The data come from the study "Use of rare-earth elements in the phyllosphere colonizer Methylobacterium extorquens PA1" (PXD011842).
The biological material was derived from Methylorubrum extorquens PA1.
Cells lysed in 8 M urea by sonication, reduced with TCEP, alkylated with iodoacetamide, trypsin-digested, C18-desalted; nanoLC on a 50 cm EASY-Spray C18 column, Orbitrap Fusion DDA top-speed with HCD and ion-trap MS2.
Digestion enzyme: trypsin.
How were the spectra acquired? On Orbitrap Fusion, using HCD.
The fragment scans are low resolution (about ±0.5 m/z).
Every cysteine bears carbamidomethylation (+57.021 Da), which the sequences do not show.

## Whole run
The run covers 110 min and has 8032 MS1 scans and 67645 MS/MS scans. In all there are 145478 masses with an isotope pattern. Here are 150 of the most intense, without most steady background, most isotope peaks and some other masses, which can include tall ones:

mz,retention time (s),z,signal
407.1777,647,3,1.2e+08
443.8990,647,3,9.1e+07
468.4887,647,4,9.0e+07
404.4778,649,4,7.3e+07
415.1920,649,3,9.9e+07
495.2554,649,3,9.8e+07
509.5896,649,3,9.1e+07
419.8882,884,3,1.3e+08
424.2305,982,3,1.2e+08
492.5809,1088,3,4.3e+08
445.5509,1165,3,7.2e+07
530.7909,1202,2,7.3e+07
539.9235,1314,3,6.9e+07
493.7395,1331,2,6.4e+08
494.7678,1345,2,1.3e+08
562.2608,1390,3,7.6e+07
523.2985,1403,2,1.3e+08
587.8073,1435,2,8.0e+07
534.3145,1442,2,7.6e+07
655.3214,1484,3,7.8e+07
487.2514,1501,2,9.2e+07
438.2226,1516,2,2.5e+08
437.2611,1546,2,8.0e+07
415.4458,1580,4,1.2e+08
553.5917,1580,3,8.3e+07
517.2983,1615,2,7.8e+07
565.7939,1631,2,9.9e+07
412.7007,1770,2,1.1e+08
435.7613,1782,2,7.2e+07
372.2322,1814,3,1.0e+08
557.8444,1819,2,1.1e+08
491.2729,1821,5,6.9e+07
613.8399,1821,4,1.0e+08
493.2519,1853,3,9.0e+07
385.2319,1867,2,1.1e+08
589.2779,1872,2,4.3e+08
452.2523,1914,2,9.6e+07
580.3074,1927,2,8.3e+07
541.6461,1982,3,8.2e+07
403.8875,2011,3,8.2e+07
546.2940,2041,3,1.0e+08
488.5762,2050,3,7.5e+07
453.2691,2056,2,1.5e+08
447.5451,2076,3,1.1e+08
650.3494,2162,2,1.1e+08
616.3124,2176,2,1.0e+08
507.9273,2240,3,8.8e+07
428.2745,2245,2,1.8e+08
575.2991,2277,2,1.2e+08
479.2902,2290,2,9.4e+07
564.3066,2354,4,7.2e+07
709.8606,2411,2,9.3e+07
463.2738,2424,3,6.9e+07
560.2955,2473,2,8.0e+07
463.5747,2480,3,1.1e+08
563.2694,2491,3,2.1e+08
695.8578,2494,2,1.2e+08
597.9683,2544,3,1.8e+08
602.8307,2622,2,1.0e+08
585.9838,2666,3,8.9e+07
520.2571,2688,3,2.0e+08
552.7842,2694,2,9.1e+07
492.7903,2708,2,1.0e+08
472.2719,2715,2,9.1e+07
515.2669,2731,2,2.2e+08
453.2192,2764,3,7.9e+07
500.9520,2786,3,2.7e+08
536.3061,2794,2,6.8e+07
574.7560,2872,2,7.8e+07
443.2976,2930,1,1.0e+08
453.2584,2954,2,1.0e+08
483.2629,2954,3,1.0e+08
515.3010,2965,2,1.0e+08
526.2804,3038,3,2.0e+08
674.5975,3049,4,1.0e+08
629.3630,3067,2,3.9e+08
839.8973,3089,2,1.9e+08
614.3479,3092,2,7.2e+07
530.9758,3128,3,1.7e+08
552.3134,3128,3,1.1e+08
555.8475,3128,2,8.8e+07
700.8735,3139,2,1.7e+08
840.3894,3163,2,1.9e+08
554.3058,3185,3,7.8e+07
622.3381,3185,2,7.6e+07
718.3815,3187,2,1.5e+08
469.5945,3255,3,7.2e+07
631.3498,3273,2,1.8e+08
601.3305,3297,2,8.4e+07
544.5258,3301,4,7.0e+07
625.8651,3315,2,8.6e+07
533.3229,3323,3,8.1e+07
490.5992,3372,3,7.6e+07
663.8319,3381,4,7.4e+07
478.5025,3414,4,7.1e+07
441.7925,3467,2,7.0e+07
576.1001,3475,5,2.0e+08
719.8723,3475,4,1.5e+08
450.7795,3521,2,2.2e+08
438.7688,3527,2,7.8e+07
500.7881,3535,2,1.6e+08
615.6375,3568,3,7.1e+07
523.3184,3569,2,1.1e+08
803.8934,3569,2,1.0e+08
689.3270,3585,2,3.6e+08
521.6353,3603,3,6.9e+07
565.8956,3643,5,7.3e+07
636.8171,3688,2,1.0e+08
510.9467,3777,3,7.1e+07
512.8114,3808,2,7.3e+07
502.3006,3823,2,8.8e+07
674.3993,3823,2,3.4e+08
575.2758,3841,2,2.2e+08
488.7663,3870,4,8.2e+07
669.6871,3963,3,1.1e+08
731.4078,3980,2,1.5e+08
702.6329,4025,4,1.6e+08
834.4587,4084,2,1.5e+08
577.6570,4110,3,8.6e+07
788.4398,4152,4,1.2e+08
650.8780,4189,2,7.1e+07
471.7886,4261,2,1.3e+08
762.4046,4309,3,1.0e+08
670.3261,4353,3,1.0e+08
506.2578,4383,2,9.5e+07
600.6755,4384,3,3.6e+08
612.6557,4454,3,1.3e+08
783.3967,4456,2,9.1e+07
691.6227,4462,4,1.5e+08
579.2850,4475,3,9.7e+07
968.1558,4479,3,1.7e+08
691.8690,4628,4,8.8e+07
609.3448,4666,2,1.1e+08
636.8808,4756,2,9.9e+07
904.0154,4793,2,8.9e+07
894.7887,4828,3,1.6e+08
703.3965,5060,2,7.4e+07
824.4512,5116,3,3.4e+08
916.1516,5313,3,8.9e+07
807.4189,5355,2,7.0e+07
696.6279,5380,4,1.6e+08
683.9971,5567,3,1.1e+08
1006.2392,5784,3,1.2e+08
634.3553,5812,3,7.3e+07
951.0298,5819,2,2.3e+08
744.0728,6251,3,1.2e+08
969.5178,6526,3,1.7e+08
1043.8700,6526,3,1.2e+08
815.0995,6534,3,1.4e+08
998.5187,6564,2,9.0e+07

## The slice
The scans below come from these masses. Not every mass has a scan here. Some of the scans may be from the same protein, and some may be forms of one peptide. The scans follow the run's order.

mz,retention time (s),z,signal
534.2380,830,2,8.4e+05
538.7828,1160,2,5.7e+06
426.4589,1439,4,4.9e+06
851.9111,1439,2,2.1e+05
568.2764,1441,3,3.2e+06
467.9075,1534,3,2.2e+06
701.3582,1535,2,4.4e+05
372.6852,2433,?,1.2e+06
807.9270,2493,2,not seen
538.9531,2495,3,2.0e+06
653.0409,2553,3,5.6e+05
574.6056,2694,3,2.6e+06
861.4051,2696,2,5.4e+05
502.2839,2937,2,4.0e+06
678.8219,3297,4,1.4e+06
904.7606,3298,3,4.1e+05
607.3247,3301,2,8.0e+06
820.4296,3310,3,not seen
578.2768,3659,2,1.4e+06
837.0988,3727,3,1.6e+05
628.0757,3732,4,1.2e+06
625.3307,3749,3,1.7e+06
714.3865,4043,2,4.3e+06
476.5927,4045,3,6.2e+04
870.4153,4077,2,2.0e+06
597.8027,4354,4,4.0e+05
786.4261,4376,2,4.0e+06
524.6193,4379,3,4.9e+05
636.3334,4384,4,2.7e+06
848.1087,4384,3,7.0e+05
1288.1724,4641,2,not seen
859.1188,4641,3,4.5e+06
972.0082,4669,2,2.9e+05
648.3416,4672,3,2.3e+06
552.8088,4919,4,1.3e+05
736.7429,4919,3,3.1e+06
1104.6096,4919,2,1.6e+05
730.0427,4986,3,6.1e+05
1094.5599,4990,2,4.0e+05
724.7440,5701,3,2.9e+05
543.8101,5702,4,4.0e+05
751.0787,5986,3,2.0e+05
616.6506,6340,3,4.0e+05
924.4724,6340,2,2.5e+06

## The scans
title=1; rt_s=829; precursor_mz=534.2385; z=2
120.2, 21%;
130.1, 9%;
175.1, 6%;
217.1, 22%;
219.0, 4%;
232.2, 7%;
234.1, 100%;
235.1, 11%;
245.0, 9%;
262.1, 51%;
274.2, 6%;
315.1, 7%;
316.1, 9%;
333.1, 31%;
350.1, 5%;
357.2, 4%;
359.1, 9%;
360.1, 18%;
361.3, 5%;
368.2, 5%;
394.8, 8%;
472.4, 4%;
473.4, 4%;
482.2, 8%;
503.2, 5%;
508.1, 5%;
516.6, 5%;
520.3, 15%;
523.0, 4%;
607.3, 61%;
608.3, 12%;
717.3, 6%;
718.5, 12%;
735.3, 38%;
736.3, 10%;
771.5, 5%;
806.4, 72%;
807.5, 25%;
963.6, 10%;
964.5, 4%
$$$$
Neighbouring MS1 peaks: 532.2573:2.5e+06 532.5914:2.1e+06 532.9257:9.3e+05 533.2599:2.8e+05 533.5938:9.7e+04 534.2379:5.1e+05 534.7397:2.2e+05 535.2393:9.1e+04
Ranked matches:
- NFAQSCGAGR (prob. 0.99)
From: SMI1/KNR4 family protein (KEC54_18285, A0A1P8QS11, Methylorubrum extorquens)
Fragment matches: 120.2: immonium F, 175.1: y1, 232.2: y2, 234.1: a2, 245.0: b2-NH3, 262.1: b2, 315.1: b3-H2O, 316.1: b3-NH3, 333.1: b3, 359.1: y7-H2O++, 368.2: y7++, 394.8: y8-H2O++, 503.2: y5-NH3, 520.3: y5, 607.3: y6, 608.3: y6 isotope, 717.3: y7-H2O, 735.3: y7, 736.3: y7 isotope, 806.4: y8, 807.5: y8 isotope

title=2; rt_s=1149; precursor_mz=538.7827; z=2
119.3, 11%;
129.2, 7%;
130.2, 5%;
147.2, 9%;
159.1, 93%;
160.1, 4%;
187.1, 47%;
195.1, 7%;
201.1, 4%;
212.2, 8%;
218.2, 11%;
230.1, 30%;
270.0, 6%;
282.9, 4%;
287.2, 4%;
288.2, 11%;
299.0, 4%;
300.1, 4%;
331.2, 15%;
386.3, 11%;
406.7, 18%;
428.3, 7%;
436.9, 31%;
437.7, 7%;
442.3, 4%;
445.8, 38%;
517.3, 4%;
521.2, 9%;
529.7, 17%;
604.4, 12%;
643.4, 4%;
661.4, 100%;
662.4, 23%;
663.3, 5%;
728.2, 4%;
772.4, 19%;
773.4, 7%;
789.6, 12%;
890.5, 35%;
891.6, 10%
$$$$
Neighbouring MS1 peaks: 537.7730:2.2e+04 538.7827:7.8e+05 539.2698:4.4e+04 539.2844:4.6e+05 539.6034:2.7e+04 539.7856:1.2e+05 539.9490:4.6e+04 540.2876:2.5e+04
Ranked matches:
- SVTQGSADLAK (prob. 0.99)
From: Chaperone protein HtpG (htpG, A9W1H7, Methylorubrum extorquens)
Fragment matches: 129.2: y1-H2O, 147.2: y1, 159.1: a2, 187.1: b2, 201.1: y2-NH3, 218.2: y2, 288.2: b3, 331.2: y3 or y7++, 386.3: y8-H2O++, 428.3: y4-H2O, 436.9: y9-H2O++, 445.8: y9++, 517.3: y5, 529.7: parent-H2O++, 604.4: y6, 643.4: y7-H2O, 661.4: y7, 662.4: y7 isotope, 728.2: b8-H2O, 772.4: y8-NH3, 773.4: y8-NH3 isotope, 789.6: y8, 890.5: y9, 891.6: y9 isotope

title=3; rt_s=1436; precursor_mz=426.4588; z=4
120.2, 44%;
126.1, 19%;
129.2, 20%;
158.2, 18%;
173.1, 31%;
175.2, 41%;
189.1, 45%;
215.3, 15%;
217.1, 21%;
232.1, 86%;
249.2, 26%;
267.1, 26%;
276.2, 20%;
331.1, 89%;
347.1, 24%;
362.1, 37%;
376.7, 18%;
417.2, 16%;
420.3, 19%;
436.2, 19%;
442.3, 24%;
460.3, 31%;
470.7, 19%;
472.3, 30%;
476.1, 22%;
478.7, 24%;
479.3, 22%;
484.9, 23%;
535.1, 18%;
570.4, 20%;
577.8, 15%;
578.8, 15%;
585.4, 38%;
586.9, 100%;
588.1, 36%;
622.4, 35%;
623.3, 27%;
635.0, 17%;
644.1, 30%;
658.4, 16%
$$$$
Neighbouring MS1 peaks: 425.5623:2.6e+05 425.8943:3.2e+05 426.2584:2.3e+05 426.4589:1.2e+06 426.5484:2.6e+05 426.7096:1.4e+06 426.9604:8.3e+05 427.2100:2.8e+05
Ranked matches:
- SETVERHEFGAEVGR (prob. 0.99)
From: Chaperone protein HtpG (htpG, A9W1H7, Methylorubrum extorquens)
Fragment matches: 120.2: immonium F, 158.2: y1-NH3, 175.2: y1, 189.1: a2, 217.1: b2, 232.1: y2, 331.1: y3, 417.2: b4, 420.3: b7++, 442.3: y4-H2O, 460.3: y4, 484.9: b8++, 570.4: y6-H2O or y10-H2O++, 577.8: b10-H2O++, 586.9: b10++, 622.4: b11++, 644.1: y11++

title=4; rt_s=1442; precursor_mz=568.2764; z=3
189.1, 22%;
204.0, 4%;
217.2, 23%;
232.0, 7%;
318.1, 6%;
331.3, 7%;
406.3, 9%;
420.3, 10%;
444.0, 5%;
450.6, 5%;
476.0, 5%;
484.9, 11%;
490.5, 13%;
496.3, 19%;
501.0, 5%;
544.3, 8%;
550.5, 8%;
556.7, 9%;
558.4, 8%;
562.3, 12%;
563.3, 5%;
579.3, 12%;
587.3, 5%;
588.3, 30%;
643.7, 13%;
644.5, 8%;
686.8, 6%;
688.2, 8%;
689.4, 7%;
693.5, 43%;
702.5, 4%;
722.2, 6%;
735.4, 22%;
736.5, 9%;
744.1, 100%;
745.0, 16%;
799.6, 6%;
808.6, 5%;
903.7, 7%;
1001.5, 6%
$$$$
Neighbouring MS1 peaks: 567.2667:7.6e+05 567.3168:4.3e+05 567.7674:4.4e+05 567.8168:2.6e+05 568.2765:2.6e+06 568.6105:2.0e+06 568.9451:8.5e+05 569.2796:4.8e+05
The same neutral mass as scan 3, in a different charge state and at about the same time. The peaks in common include that scan's b2, b7++, b8++, y2, y3 and y11++.
Ranked matches:
- SETVERHEFGAEVGR (prob. 0.99)
From: Chaperone protein HtpG (htpG, A9W1H7, Methylorubrum extorquens)
Fragment matches: 189.1: a2, 217.2: b2, 232.0: y2, 318.1: b3, 331.3: y3, 420.3: b7++, 476.0: b8-H2O++, 484.9: b8++, 496.3: y13+++, 558.4: b9++, 562.3: parent-H2O+++, 579.3: y10++, 588.3: y6, 643.7: y11++, 686.8: b12++, 693.5: y12++, 702.5: b6, 735.4: y7, 744.1: y13++, 799.6: y14-H2O++, 808.6: y14++, 1001.5: y9

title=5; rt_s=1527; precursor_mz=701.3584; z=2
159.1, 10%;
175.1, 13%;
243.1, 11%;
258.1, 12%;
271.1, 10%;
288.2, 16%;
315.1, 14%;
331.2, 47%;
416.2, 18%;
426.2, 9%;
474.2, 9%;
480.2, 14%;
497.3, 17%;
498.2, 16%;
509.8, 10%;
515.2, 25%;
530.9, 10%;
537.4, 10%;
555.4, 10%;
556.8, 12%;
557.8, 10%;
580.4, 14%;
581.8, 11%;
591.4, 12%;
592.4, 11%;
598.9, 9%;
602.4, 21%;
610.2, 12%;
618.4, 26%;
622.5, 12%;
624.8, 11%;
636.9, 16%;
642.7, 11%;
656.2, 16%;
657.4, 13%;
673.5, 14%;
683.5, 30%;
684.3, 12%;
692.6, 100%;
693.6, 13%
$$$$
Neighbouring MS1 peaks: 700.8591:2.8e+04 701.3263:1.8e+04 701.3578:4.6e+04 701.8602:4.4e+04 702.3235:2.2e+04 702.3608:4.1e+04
Ranked matches:
- ELVANAADATDRR (prob. 0.99)
From: Chaperone protein HtpG (htpG, A9W1H7, Methylorubrum extorquens)
Fragment matches: 175.1: y1, 243.1: b2, 331.2: y2, 530.9: y10++, 580.4: y11++ or b6-H2O, 618.4: y5, 636.9: y12++, 692.6: parent-H2O++

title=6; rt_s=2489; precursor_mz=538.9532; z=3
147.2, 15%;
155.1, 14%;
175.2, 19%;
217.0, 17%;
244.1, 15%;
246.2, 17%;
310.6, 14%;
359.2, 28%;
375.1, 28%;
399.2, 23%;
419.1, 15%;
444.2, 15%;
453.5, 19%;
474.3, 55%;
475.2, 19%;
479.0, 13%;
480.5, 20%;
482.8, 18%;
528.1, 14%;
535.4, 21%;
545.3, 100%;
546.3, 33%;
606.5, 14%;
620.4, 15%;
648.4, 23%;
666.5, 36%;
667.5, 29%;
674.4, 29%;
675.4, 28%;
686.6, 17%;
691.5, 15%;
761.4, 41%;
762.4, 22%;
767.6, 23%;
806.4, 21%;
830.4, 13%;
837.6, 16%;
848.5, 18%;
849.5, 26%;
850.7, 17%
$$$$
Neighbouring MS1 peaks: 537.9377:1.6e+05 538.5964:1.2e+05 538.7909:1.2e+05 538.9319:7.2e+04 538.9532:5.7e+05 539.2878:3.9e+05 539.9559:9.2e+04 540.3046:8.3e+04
Ranked matches:
- ELRPGLTSSEADLAR (prob. 0.99)
From: SMI1/KNR4 family protein (KEC54_18285, A0A1P8QS11, Methylorubrum extorquens)
Fragment matches: 175.2: y1, 246.2: y2, 359.2: y3, 399.2: b3, 474.3: y4, 545.3: y5, 546.3: y5 isotope, 648.4: b6-H2O, 666.5: b6, 674.4: y6, 761.4: y7, 762.4: y7 isotope, 767.6: b7, 848.5: y8

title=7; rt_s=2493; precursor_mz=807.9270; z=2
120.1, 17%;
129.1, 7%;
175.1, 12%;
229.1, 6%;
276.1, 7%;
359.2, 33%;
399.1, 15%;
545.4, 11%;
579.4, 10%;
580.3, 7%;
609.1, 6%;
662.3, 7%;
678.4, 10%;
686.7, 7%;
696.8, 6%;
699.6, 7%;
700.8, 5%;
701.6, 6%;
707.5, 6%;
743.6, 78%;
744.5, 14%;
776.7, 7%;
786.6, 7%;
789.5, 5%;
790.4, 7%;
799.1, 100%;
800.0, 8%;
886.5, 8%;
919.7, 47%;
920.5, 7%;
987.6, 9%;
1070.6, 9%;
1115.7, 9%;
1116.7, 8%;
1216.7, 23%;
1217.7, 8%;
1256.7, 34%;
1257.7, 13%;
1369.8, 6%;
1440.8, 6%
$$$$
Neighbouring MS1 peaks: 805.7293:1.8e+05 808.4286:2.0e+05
The same neutral mass as scan 6, in a different charge state and at about the same time. Shared peaks include scan 6's b3, y1, y3 and y5.
Ranked matches:
- ELRPGLTSSEADLAR (prob. 0.99)
From: SMI1/KNR4 family protein (KEC54_18285, A0A1P8QS11, Methylorubrum extorquens)
Fragment matches: 175.1: y1, 229.1: y2-NH3, 359.2: y3, 399.1: b3, 545.4: y5, 609.1: y12++, 743.6: y14++, 799.1: parent-H2O++, 1070.6: b10, 1216.7: y12, 1217.7: y12 isotope, 1256.7: b12, 1257.7: b12 isotope, 1369.8: b13, 1440.8: b14

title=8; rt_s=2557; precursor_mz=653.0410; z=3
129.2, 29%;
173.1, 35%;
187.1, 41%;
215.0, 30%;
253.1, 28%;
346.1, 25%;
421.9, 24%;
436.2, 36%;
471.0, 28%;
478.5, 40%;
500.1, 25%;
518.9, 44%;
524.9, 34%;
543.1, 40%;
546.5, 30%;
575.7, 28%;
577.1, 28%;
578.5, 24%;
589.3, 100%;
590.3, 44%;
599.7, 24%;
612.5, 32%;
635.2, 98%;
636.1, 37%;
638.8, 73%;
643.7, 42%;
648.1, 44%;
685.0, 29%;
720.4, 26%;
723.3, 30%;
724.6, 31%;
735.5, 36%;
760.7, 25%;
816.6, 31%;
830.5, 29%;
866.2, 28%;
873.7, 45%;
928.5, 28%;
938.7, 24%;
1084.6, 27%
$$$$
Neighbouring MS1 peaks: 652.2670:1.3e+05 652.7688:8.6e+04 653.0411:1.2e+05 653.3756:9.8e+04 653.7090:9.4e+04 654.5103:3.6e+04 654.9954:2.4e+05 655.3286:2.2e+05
Ranked matches:
- LLHNAHRIELAGESLRK (prob. 0.85)
- anything else (prob. 0.15)
From: IstB domain protein ATP-binding protein (Mchl_5655, B7L3H0, Methylorubrum extorquens)
Fragment matches: 129.2: y1-H2O, 421.9: b7++, 478.5: b8++, 543.1: b9++, 599.7: b10++, 635.2: b11++, 760.7: y7, 866.2: y15++, 873.7: y8, 1084.6: b9

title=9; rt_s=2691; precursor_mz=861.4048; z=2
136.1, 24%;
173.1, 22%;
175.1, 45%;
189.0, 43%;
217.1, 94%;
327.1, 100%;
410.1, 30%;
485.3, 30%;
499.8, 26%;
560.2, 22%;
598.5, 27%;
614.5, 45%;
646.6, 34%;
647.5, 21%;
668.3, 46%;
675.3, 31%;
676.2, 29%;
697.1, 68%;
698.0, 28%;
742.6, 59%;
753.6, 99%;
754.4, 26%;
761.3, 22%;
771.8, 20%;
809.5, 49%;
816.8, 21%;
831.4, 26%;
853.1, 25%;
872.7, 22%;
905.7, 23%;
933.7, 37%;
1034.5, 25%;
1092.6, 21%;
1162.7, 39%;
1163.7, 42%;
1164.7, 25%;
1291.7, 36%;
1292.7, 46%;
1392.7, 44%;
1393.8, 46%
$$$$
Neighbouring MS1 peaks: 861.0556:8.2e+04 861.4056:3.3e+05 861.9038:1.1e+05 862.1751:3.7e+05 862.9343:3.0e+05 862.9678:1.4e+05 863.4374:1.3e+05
Ranked matches:
- SEITEEQYKEFYR (prob. 0.99)
From: Chaperone protein HtpG (htpG, A9W1H7, Methylorubrum extorquens)
Fragment matches: 136.1: immonium Y, 175.1: y1, 217.1: b2, 485.3: y3, 560.2: b5, 614.5: y4, 646.6: y9++, 697.1: y10++, 742.6: y5, 753.6: y11++, 905.7: y6, 1162.7: y8, 1291.7: y9, 1392.7: y10, 1393.8: y10 isotope

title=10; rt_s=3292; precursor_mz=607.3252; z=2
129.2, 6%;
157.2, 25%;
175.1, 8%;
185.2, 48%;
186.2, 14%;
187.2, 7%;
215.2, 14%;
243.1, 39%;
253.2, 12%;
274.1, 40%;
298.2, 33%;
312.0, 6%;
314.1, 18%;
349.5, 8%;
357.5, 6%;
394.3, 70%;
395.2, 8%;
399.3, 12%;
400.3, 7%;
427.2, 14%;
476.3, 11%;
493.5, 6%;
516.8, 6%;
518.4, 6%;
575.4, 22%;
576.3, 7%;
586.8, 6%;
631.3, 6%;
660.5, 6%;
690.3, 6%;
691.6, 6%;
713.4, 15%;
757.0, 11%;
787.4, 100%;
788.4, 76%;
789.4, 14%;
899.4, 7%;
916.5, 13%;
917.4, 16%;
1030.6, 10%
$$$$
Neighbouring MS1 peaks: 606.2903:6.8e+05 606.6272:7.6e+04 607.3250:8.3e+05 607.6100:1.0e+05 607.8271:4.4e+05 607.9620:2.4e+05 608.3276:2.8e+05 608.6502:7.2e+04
Ranked matches:
- LALEPDVSDVR (prob. 0.99)
From: Chaperone protein HtpG (htpG, A9W1H7, Methylorubrum extorquens)
Fragment matches: 157.2: a2 or y1-H2O, 175.1: y1, 185.2: b2, 274.1: y2, 298.2: b3, 394.3: y7++, 399.3: a4, 427.2: b4, 476.3: y4, 575.4: y5, 576.3: y5 isotope, 690.3: y6, 787.4: y7, 899.4: y8-NH3, 916.5: y8

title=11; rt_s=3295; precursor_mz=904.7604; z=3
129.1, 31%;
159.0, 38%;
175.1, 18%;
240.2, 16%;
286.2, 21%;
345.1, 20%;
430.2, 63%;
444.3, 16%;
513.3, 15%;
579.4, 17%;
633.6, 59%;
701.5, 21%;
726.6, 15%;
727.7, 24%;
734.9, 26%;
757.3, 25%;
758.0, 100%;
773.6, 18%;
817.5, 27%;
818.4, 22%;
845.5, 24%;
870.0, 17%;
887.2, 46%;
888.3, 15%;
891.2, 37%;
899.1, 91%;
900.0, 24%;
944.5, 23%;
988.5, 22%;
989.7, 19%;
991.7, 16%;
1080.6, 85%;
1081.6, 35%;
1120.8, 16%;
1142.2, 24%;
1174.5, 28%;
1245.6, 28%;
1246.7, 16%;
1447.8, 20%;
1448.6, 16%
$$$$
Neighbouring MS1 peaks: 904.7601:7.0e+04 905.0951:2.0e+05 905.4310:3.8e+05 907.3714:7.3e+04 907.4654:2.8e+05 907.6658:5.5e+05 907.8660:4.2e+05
Ranked matches:
- RAGSEEAWTWASDGKGSYTLEPASR (prob. 0.90)
From: Chaperone protein HtpG (htpG, A9W1H7, Methylorubrum extorquens)
Fragment matches: 129.1: a1, 159.0: immonium W, 175.1: y1, 430.2: y4, 444.3: b8++, 633.6: y12++, 773.6: y7, 845.5: b16++, 899.1: parent-H2O+++, 988.5: b9, 1080.6: y10, 1081.6: y10 isotope, 1142.2: b21++, 1174.5: b10, 1245.6: b11, 1246.7: b11 isotope, 1447.8: b13, 1448.6: b13 isotope

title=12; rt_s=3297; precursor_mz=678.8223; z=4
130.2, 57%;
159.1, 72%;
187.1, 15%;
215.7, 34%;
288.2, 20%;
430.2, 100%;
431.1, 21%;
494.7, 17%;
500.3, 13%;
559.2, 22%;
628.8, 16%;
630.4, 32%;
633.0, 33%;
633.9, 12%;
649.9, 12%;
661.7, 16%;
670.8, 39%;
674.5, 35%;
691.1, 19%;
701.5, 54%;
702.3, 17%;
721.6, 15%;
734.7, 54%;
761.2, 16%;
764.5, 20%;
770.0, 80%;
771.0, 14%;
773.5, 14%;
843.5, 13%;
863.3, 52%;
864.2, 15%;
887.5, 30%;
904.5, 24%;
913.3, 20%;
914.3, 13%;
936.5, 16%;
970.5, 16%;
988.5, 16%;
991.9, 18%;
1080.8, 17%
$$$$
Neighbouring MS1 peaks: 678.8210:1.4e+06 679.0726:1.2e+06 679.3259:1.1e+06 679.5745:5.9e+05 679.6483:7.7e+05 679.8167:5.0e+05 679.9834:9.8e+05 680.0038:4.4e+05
The same neutral mass as scan 11, in a different charge state and at about the same time. The peaks in common include that scan's b9, y4, y7 and y10.
Ranked matches:
- RAGSEEAWTWASDGKGSYTLEPASR (prob. 0.99)
From: Chaperone protein HtpG (htpG, A9W1H7, Methylorubrum extorquens)
Fragment matches: 159.1: immonium W, 187.1: b4++, 215.7: y4++, 430.2: y4, 431.1: y4 isotope, 494.7: b9++, 559.2: y5, 630.4: b6, 674.5: parent-H2O++++, 691.1: y13++, 701.5: b7, 702.3: b7 isotope, 734.7: y14++, 770.0: y15++, 773.5: y7, 863.3: y16++, 887.5: b8, 904.5: y17-H2O++, 913.3: y17++, 936.5: y8, 970.5: b18++ or b9-H2O, 988.5: b9, 1080.8: y10

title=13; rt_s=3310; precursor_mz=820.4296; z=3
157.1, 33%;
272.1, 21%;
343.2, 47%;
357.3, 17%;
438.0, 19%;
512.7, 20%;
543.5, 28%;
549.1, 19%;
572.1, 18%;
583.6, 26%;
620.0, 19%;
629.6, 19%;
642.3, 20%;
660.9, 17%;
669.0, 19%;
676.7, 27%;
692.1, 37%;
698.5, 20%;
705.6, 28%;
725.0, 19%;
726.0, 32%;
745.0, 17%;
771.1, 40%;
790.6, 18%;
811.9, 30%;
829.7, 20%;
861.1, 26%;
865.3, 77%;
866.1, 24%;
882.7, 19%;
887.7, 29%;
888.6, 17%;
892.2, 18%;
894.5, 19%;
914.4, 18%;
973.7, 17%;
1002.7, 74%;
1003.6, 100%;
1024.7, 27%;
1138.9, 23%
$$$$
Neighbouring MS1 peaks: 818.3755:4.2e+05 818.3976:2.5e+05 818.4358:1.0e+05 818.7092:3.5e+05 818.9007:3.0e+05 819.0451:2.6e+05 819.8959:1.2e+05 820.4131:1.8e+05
Ranked matches: unidentified

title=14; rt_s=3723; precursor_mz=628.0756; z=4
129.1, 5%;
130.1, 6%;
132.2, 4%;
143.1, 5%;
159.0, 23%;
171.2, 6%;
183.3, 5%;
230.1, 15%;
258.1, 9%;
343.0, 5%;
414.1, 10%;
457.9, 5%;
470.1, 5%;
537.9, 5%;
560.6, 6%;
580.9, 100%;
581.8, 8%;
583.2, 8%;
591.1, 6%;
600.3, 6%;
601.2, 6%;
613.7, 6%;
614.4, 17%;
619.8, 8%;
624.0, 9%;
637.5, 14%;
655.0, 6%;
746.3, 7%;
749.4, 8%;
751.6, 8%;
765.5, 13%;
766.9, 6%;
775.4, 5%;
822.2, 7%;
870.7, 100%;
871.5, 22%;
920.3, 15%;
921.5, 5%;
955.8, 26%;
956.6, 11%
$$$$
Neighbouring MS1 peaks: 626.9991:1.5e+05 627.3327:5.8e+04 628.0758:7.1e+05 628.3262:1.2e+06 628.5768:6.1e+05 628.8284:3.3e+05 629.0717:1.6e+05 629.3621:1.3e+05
Ranked matches:
- WADNIAVPIAIRDAEGKEEAANR (prob. 0.90)
From: Chaperone protein HtpG (htpG, A9W1H7, Methylorubrum extorquens)
Fragment matches: 159.0: immonium W, 230.1: a2, 258.1: b2, 414.1: y4-NH3, 470.1: b4-NH3, 537.9: y10++, 580.9: y16+++, 600.3: b5, 624.0: parent-H2O++++, 637.5: y18+++, 751.6: y21+++, 765.5: y14++, 775.4: y22+++, 822.2: y15++, 870.7: y16++, 920.3: y17++, 955.8: y18++

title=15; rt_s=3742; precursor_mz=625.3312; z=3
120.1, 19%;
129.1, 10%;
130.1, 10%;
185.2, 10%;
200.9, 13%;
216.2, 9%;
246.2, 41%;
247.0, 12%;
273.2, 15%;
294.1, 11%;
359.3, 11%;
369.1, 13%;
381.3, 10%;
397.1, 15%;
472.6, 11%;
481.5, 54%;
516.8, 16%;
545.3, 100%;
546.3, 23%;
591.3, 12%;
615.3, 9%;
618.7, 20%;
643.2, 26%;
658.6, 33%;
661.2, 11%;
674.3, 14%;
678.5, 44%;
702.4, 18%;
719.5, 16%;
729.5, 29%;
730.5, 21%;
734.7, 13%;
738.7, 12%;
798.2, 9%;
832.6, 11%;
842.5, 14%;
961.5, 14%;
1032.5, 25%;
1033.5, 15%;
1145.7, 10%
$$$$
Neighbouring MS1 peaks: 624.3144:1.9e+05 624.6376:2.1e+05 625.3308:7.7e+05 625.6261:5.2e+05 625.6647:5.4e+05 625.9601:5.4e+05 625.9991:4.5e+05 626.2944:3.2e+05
Ranked matches:
- RFEALTNEALALPSDAR (prob. 0.99)
From: Chaperone protein HtpG (htpG, A9W1H7, Methylorubrum extorquens)
Fragment matches: 120.1: immonium F, 129.1: a1, 246.2: y2, 273.2: y5++, 481.5: b8++, 516.8: b9++, 545.3: y5, 546.3: y5 isotope, 658.6: y6, 729.5: y7, 832.6: b7, 842.5: y8, 961.5: b8, 1032.5: b9, 1033.5: b9 isotope, 1145.7: b10

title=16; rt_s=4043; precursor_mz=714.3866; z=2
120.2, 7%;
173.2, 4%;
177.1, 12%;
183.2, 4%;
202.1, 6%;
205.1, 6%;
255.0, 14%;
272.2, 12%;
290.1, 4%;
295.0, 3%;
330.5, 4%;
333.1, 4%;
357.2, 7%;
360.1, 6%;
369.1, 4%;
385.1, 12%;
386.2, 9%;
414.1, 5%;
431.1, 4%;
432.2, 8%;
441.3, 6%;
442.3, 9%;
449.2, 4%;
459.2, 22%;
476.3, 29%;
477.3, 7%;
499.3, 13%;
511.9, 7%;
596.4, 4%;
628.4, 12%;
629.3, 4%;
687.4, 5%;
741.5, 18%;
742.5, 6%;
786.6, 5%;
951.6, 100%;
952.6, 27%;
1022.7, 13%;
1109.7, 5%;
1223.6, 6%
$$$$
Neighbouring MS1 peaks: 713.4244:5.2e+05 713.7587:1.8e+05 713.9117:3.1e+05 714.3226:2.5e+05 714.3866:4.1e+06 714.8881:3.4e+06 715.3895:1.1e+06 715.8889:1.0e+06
Ranked matches:
- GFGGSAPILEINPR (prob. 0.99)
From: Chaperone protein HtpG (htpG, A9W1H7, Methylorubrum extorquens)
Fragment matches: 120.2: immonium F, 177.1: a2, 205.1: b2, 272.2: y2, 449.2: a6, 459.2: b6-H2O, 476.3: y8++, 499.3: y4, 511.9: y9++, 628.4: y5, 629.3: y5 isotope, 687.4: b8, 741.5: y6, 742.5: y6 isotope, 951.6: y8, 952.6: y8 isotope, 1022.7: y9, 1109.7: y10, 1223.6: y12

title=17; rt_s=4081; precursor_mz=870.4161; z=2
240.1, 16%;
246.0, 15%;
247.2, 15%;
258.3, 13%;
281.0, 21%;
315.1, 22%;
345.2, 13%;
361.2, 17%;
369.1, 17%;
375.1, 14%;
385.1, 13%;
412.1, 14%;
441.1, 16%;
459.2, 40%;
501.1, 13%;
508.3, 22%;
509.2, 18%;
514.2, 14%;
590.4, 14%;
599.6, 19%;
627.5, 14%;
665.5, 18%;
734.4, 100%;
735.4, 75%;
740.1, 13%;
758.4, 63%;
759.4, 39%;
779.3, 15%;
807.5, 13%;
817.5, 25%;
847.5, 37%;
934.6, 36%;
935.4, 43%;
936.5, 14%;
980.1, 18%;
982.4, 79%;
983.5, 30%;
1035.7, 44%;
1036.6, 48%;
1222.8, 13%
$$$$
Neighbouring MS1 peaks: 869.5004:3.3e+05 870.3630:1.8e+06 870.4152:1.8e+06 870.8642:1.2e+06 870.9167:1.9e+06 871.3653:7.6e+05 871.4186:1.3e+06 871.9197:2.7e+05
Ranked matches:
- SSTEGGWTSLPEYVAR (prob. 0.90)
From: Chaperone protein HtpG (htpG, A9W1H7, Methylorubrum extorquens)
Fragment matches: 258.3: b3-H2O, 345.2: y3, 501.1: b6-H2O, 508.3: y4, 734.4: y6, 847.5: y7, 934.6: y8, 1035.7: y9

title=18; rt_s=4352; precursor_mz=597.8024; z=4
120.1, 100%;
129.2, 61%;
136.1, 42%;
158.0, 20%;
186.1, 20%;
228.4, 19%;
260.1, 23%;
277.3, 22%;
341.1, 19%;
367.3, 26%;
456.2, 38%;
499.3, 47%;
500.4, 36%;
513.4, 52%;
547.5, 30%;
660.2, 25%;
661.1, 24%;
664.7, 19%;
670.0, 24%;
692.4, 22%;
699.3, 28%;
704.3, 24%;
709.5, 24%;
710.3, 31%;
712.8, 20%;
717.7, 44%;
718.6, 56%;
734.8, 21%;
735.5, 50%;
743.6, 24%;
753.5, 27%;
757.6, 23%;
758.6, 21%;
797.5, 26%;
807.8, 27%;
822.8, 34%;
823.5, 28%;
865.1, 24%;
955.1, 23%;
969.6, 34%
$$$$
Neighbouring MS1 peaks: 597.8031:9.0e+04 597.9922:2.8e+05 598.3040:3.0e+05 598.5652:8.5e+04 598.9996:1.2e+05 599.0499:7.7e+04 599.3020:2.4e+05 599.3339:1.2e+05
Ranked matches:
- NAEKAEEYQKFFENFGPVLK (prob. 0.99)
From: Chaperone protein HtpG (htpG, A9W1H7, Methylorubrum extorquens)
Fragment matches: 120.1: immonium F, 136.1: immonium Y, 158.0: a2 or b3++, 186.1: b2, 260.1: y2, 341.1: y3-H2O, 456.2: y4, 513.4: y5, 660.2: y6, 670.0: b11++, 710.3: b18+++, 743.6: b12++, 807.8: b13++, 865.1: b14++ or y14-NH3++

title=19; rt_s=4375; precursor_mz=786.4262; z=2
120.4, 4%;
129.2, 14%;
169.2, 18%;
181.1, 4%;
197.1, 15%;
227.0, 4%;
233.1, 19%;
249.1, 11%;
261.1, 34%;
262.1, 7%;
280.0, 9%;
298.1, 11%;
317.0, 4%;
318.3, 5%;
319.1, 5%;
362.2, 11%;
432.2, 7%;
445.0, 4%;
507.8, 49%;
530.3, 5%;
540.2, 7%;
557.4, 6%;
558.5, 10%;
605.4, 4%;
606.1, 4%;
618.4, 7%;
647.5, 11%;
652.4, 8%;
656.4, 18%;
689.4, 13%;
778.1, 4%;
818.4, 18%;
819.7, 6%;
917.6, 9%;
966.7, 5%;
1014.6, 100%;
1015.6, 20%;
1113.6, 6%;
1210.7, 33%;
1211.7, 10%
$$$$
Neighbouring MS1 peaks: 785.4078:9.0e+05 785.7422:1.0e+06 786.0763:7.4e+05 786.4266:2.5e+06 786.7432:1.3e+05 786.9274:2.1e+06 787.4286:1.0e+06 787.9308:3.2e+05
Ranked matches:
- IFTPVPVEAADLGSR (prob. 0.99)
From: SMI1/KNR4 family protein (KEC54_18285, A0A1P8QS11, Methylorubrum extorquens)
Fragment matches: 233.1: a2, 261.1: b2, 362.2: b3, 432.2: y4, 507.8: y10++, 540.2: b5-H2O, 557.4: y11++, 558.5: b5, 606.1: y12++, 618.4: y6, 647.5: y13-H2O++, 656.4: y13++, 689.4: y7, 818.4: y8, 917.6: y9, 1014.6: y10, 1015.6: y10 isotope, 1113.6: y11, 1210.7: y12, 1211.7: y12 isotope

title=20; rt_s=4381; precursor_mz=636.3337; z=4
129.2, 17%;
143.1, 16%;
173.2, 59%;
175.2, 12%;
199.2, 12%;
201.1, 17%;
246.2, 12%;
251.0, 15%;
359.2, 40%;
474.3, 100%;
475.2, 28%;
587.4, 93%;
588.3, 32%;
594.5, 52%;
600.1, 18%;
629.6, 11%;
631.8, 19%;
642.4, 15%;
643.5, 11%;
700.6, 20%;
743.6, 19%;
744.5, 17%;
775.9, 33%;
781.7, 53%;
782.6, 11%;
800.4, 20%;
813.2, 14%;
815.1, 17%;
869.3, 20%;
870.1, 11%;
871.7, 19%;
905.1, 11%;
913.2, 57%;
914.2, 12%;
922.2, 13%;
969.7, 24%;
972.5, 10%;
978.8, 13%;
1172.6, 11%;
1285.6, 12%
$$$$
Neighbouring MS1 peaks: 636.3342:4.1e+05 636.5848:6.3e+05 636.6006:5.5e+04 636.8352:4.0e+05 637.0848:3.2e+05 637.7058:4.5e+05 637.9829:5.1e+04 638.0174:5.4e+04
Ranked matches:
- SLNERAEAGEDLKAEAGTLLDLAR (prob. 0.99)
From: Chaperone protein HtpG (htpG, A9W1H7, Methylorubrum extorquens)
Fragment matches: 173.2: a2, 175.2: y1, 201.1: b2, 246.2: y2, 359.2: y3, 474.3: y4, 475.2: y4 isotope, 587.4: y5, 588.3: y5 isotope, 629.6: y12++, 631.8: parent-H2O++++, 700.6: y6 or y20+++, 743.6: y14++ or y21+++, 781.7: y22+++, 800.4: b7, 871.7: b17++, 913.2: b18-H2O++, 922.2: b18++, 972.5: y19++, 978.8: b19++, 1172.6: b11, 1285.6: b12

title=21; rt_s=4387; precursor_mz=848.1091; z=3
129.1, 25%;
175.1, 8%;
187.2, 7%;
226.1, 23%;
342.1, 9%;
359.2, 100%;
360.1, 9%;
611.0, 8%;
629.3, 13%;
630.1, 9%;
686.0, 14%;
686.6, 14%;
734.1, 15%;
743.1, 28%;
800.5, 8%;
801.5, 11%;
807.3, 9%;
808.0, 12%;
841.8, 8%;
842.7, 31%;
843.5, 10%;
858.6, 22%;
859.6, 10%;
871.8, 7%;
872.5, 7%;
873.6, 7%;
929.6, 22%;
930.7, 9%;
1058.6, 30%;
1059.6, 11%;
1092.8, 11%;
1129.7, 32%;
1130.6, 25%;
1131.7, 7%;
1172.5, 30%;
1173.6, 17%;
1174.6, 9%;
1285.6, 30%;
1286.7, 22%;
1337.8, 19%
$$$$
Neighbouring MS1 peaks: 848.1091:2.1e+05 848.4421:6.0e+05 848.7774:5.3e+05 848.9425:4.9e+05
Same neutral mass as scan 20, at another charge and at about the same time. Shared peaks include scan 20's b7, b11, b12, y1, y3 and y12++.
Ranked matches:
- SLNERAEAGEDLKAEAGTLLDLAR (prob. 0.99)
From: Chaperone protein HtpG (htpG, A9W1H7, Methylorubrum extorquens)
Fragment matches: 175.1: y1, 359.2: y3, 360.1: y3 isotope, 629.3: y12++, 686.0: y13++, 734.1: b14-H2O++, 743.1: b14++, 800.5: b7, 801.5: y7, 807.3: b15++, 858.6: y8, 859.6: y8 isotope, 929.6: y9, 930.7: y9 isotope, 1058.6: y10, 1059.6: y10 isotope, 1092.8: b21++, 1129.7: y11, 1130.6: y11 isotope, 1172.5: b11, 1173.6: b11 isotope, 1285.6: b12, 1286.7: b12 isotope

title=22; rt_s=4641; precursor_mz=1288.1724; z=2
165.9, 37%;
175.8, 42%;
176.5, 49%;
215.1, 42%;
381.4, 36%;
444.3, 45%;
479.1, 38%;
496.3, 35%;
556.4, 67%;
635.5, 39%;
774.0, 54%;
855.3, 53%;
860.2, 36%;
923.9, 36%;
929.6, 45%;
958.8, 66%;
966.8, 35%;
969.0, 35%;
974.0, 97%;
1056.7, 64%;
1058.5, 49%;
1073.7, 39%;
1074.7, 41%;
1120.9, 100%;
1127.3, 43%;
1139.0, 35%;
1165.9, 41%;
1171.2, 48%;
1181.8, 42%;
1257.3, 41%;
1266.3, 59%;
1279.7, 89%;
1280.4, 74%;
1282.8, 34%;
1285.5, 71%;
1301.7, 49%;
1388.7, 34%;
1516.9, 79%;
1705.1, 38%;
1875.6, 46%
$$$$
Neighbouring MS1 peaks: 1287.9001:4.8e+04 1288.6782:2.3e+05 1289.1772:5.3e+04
Ranked matches:
- TLTISDAGIGMSKEDLAQNLGTIAR (prob. 0.90)
From: Chaperone protein HtpG (htpG, A9W1H7, Methylorubrum extorquens)
Fragment matches: 215.1: b2, 929.6: b10, 1056.7: y10, 1058.5: b21++, 1165.9: b23++

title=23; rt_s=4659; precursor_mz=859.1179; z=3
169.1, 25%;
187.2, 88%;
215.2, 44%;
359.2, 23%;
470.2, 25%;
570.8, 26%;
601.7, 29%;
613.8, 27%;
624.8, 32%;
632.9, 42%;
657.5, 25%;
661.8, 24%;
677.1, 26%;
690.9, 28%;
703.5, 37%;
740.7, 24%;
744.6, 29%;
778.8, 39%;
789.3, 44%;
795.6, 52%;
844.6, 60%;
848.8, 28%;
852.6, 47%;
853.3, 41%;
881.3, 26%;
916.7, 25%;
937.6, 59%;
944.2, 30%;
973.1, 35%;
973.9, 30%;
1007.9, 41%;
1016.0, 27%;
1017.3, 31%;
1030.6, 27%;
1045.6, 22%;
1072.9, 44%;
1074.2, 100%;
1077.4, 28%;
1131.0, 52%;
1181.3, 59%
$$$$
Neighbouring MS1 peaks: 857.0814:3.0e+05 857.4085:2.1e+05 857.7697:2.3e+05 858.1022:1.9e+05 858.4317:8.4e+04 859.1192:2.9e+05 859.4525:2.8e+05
Ranked matches:
- TLTISDAGIGMSKEDLAQNLGTIAR (prob. 0.90)
From: Chaperone protein HtpG (htpG, A9W1H7, Methylorubrum extorquens)
Fragment matches: 187.2: a2, 215.2: b2, 359.2: y3, 744.6: y7, 852.6: y16++ or b17++, 853.3: parent-H2O+++, 916.7: b18++, 937.6: y18++, 973.1: y19++, 1074.2: y21++, 1131.0: y22++, 1181.3: y23++

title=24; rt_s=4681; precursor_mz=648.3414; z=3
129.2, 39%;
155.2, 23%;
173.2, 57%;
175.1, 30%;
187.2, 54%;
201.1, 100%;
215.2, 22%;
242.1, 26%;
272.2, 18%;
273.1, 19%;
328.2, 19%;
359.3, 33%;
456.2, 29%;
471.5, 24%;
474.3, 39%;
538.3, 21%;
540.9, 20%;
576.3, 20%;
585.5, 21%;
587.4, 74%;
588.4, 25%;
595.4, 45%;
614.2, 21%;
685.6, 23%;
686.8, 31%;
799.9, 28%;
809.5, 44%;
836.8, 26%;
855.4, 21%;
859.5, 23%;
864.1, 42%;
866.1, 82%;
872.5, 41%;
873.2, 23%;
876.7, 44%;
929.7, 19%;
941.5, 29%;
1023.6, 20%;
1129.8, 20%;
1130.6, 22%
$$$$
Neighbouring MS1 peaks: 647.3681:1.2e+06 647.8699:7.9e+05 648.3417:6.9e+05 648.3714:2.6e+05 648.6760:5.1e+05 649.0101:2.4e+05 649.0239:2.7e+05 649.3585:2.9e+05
Compared with scan 21, the neutral mass is about 599.30 Da lighter. The peaks in common include scan 21's y1, y3 and y11. Shifted by that mass: that scan's b7 to 201.1 (b2 here).
Ranked matches:
- AEAGEDLKAEAGTLLDLAR (prob. 0.99)
From: Chaperone protein HtpG (htpG, A9W1H7, Methylorubrum extorquens)
Fragment matches: 173.2: a2, 175.1: y1, 201.1: b2, 272.2: b3, 359.3: y3, 456.2: y4-H2O or y9-H2O++, 474.3: y4, 587.4: y5, 588.4: y5 isotope, 836.8: y16++, 872.5: y17++, 1129.8: y11

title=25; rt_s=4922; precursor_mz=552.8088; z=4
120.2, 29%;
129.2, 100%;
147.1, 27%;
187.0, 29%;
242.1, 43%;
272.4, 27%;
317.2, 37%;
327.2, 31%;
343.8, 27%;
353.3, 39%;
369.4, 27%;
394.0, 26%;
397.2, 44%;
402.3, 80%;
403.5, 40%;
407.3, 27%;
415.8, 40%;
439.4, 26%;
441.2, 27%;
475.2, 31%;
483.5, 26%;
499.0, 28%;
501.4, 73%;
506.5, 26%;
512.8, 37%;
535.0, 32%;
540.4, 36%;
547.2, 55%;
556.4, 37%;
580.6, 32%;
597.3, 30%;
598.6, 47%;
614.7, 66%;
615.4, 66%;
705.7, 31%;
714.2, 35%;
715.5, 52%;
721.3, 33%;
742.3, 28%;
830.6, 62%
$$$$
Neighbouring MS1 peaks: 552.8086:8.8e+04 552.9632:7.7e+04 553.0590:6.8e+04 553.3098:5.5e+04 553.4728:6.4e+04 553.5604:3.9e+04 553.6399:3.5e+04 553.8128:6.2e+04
Ranked matches:
- LKPEGETAEAAPALDTLVAALK (prob. 0.90)
From: Chaperone protein HtpG (htpG, A9W1H7, Methylorubrum extorquens)
Fragment matches: 147.1: y1, 369.4: b7-H2O++, 402.3: y4, 415.8: y8++, 501.4: y5, 556.4: y11++, 715.5: y7, 830.6: y8

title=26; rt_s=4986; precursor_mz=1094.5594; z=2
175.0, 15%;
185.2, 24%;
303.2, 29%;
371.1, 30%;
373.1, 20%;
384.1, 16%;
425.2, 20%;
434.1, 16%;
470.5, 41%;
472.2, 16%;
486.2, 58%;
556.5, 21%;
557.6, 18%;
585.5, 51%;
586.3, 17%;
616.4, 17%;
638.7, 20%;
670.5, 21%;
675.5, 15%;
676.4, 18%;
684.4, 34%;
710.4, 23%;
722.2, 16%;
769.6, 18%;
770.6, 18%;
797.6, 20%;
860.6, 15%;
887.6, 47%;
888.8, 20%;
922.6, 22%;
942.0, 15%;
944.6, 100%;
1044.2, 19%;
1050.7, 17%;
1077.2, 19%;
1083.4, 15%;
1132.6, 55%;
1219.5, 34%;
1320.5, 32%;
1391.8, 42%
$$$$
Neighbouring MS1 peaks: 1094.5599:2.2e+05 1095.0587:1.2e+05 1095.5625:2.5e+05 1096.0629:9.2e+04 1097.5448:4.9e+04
Ranked matches:
- LVDSAVVLATSGMGPDLQMQR (prob. 0.99)
From: Chaperone protein HtpG (htpG, A9W1H7, Methylorubrum extorquens)
Fragment matches: 175.0: y1, 185.2: a2, 303.2: y2, 434.1: y3, 486.2: b5, 585.5: b6, 675.5: y5, 684.4: b7, 769.6: a8, 797.6: b8, 887.6: y7, 944.6: y8, 1132.6: y10, 1219.5: y11, 1320.5: y12, 1391.8: y13

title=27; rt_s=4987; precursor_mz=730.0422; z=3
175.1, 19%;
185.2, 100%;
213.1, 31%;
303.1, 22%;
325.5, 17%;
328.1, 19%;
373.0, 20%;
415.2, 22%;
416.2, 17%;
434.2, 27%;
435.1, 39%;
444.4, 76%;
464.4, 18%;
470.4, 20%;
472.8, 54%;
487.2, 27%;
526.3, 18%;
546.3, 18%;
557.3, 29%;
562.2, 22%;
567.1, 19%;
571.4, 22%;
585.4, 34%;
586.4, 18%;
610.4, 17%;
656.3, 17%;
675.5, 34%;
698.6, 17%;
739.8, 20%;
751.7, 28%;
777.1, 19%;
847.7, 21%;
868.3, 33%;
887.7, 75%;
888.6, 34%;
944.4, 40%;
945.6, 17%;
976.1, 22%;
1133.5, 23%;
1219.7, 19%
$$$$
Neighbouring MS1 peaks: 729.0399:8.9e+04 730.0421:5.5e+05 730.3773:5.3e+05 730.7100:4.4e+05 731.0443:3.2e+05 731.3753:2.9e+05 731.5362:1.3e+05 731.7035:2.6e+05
The same neutral mass as scan 26, at another charge and at about the same time. Shared peaks include scan 26's b6, y1, y2, y3, y5, y8 and y11.
Ranked matches:
- LVDSAVVLATSGMGPDLQMQR (prob. 0.99)
From: Chaperone protein HtpG (htpG, A9W1H7, Methylorubrum extorquens)
Fragment matches: 175.1: y1, 185.2: a2, 213.1: b2, 303.1: y2, 328.1: b3, 415.2: b4, 434.2: y3, 444.4: y7++, 472.8: y8++, 557.3: b12++ or a6, 562.2: y4, 567.1: y10++ or b6-H2O, 585.4: b6, 610.4: y11++, 656.3: a7, 675.5: y5, 868.3: b9, 887.7: y17++ or y7, 944.4: y8, 945.6: y8 isotope, 1219.7: y11

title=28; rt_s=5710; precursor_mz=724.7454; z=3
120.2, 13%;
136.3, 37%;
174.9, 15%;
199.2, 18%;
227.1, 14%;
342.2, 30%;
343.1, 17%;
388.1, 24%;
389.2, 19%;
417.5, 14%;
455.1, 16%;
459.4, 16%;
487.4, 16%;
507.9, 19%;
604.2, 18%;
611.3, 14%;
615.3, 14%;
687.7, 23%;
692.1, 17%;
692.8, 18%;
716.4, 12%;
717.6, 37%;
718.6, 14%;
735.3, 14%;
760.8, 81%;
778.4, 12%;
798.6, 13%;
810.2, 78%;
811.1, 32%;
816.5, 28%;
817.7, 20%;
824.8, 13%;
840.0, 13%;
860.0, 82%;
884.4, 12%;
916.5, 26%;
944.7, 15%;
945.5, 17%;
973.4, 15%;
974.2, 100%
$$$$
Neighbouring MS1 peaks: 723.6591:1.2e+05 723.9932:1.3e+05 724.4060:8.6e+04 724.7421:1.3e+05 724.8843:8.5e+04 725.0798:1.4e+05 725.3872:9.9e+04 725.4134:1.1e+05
Ranked matches:
- LLDLVVHALYSDREIFLR (prob. 0.99)
From: Chaperone protein HtpG (htpG, A9W1H7, Methylorubrum extorquens)
Fragment matches: 136.3: immonium Y, 174.9: y1, 199.2: a2, 227.1: b2, 342.2: b3, 455.1: b4, 692.1: y11++, 760.8: y12++, 810.2: y13++, 973.4: y16++

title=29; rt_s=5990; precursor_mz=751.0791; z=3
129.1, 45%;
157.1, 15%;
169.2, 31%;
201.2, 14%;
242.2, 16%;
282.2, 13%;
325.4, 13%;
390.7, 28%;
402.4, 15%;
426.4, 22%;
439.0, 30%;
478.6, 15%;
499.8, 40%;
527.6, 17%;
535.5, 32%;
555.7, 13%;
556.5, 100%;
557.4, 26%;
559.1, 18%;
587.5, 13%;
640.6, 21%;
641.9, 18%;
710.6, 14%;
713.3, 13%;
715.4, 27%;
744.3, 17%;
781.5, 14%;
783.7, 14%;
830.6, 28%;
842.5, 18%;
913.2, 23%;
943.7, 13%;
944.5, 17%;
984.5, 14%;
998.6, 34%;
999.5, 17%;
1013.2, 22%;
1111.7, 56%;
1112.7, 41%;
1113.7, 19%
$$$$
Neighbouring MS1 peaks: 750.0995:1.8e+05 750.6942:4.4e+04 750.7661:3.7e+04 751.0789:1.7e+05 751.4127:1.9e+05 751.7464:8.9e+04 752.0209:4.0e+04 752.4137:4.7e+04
Ranked matches:
- [Carbamyl]-LKPEGETAEAAPALDTLVAALK (prob. 0.40)
- anything else (prob. 0.60)
From: Chaperone protein HtpG (htpG, A9W1H7, Methylorubrum extorquens), if the peptide is right
Fragment matches: 129.1: a1 or y1-H2O, 157.1: b1, 242.2: y2-H2O, 402.4: y4, 499.8: b9++, 535.5: b10++, 556.5: y11++, 715.4: y7, 781.5: b7-NH3, 830.6: y8, 842.5: y17++, 943.7: y9, 998.6: b9, 999.5: b9 isotope, 1111.7: y11, 1112.7: y11 isotope

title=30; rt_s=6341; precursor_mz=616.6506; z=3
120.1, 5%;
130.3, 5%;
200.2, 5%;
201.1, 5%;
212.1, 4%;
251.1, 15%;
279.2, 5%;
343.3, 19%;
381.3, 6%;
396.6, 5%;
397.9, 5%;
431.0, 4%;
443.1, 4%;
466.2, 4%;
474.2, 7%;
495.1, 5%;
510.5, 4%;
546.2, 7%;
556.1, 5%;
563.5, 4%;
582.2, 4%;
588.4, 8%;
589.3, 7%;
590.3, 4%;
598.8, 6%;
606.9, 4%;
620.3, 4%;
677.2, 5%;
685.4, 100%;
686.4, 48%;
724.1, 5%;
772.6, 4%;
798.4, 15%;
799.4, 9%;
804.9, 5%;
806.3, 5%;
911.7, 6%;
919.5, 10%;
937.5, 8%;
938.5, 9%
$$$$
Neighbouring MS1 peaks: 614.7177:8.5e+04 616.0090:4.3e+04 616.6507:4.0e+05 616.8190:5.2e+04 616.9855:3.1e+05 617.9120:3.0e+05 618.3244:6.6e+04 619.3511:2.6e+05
Ranked matches:
- MFITDEAELLPNWLR (prob. 0.99)
From: Chaperone protein HtpG (htpG, A9W1H7, Methylorubrum extorquens)
Fragment matches: 120.1: immonium F, 251.1: a2, 279.2: b2, 343.3: y5++, 474.2: y3, 588.4: y4, 685.4: y5, 686.4: y5 isotope, 798.4: y6, 799.4: y6 isotope, 911.7: y7, 919.5: b8-H2O, 937.5: b8

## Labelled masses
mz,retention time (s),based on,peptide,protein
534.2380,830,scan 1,NFAQSCGAGR,SMI1/KNR4 family protein (A0A1P8QS11)
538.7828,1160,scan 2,SVTQGSADLAK,htpG
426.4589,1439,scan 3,SETVERHEFGAEVGR,htpG
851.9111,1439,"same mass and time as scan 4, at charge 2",SETVERHEFGAEVGR,htpG
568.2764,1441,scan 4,SETVERHEFGAEVGR,htpG
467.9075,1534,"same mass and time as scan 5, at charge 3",ELVANAADATDRR,htpG
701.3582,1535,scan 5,ELVANAADATDRR,htpG
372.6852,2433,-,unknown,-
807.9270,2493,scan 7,ELRPGLTSSEADLAR,SMI1/KNR4 family protein (A0A1P8QS11)
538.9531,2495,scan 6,ELRPGLTSSEADLAR,SMI1/KNR4 family protein (A0A1P8QS11)
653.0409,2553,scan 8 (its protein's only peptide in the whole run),LLHNAHRIELAGESLRK,IstB domain protein ATP-binding protein (B7L3H0) (rests on one peptide)
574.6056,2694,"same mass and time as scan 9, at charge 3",SEITEEQYKEFYR,htpG
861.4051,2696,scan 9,SEITEEQYKEFYR,htpG
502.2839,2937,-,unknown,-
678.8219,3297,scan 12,RAGSEEAWTWASDGKGSYTLEPASR,htpG
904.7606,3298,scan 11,RAGSEEAWTWASDGKGSYTLEPASR,htpG
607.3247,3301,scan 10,LALEPDVSDVR,htpG
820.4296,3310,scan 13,unknown,-
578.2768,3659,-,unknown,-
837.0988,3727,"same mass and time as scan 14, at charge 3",WADNIAVPIAIRDAEGKEEAANR,htpG
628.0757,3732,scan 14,WADNIAVPIAIRDAEGKEEAANR,htpG
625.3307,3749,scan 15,RFEALTNEALALPSDAR,htpG
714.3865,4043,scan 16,GFGGSAPILEINPR,htpG
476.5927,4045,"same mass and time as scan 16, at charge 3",GFGGSAPILEINPR,htpG
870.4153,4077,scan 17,SSTEGGWTSLPEYVAR,htpG
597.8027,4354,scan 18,NAEKAEEYQKFFENFGPVLK,htpG
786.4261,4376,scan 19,IFTPVPVEAADLGSR,SMI1/KNR4 family protein (A0A1P8QS11)
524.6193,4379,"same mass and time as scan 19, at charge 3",IFTPVPVEAADLGSR,SMI1/KNR4 family protein (A0A1P8QS11)
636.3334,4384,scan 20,SLNERAEAGEDLKAEAGTLLDLAR,htpG
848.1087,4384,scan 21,SLNERAEAGEDLKAEAGTLLDLAR,htpG
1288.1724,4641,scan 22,TLTISDAGIGMSKEDLAQNLGTIAR,htpG
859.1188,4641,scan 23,TLTISDAGIGMSKEDLAQNLGTIAR,htpG
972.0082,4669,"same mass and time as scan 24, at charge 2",AEAGEDLKAEAGTLLDLAR,htpG
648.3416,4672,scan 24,AEAGEDLKAEAGTLLDLAR,htpG
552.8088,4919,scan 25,LKPEGETAEAAPALDTLVAALK,htpG
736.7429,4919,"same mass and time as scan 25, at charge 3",LKPEGETAEAAPALDTLVAALK,htpG
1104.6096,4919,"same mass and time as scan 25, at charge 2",LKPEGETAEAAPALDTLVAALK,htpG
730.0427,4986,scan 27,LVDSAVVLATSGMGPDLQMQR,htpG
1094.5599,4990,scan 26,LVDSAVVLATSGMGPDLQMQR,htpG
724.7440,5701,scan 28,LLDLVVHALYSDREIFLR,htpG
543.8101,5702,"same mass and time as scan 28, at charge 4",LLDLVVHALYSDREIFLR,htpG
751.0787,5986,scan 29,[Carbamyl]-LKPEGETAEAAPALDTLVAALK (only a guess),"htpG, if the peptide is right"
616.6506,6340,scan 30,MFITDEAELLPNWLR,htpG
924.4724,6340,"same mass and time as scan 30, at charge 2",MFITDEAELLPNWLR,htpG

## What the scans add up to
- Scans 1, 6, 7 and 19: 3 peptides of SMI1/KNR4 family protein (KEC54_18285, A0A1P8QS11, Methylorubrum extorquens). These scans cover residues 8-22, 37-46 and 53-67 of its 192 residues.
- Scans 2, 3, 4, 5, 9, 10, 11, 12, 14, 15, 16, 17, 18, 20, 21, 22, 23, 24, 25, 26, 27, 28 and 30: 18 peptides of Chaperone protein HtpG (htpG, A9W1H7, Methylorubrum extorquens). These scans cover residues 2-64, 75-99, 148-172, 203-225, 235-247, 300-314, 361-380, 401-416, 476-519, 524-544, 552-565 and 571-594 of its 626 residues. Scan 29 may belong here too.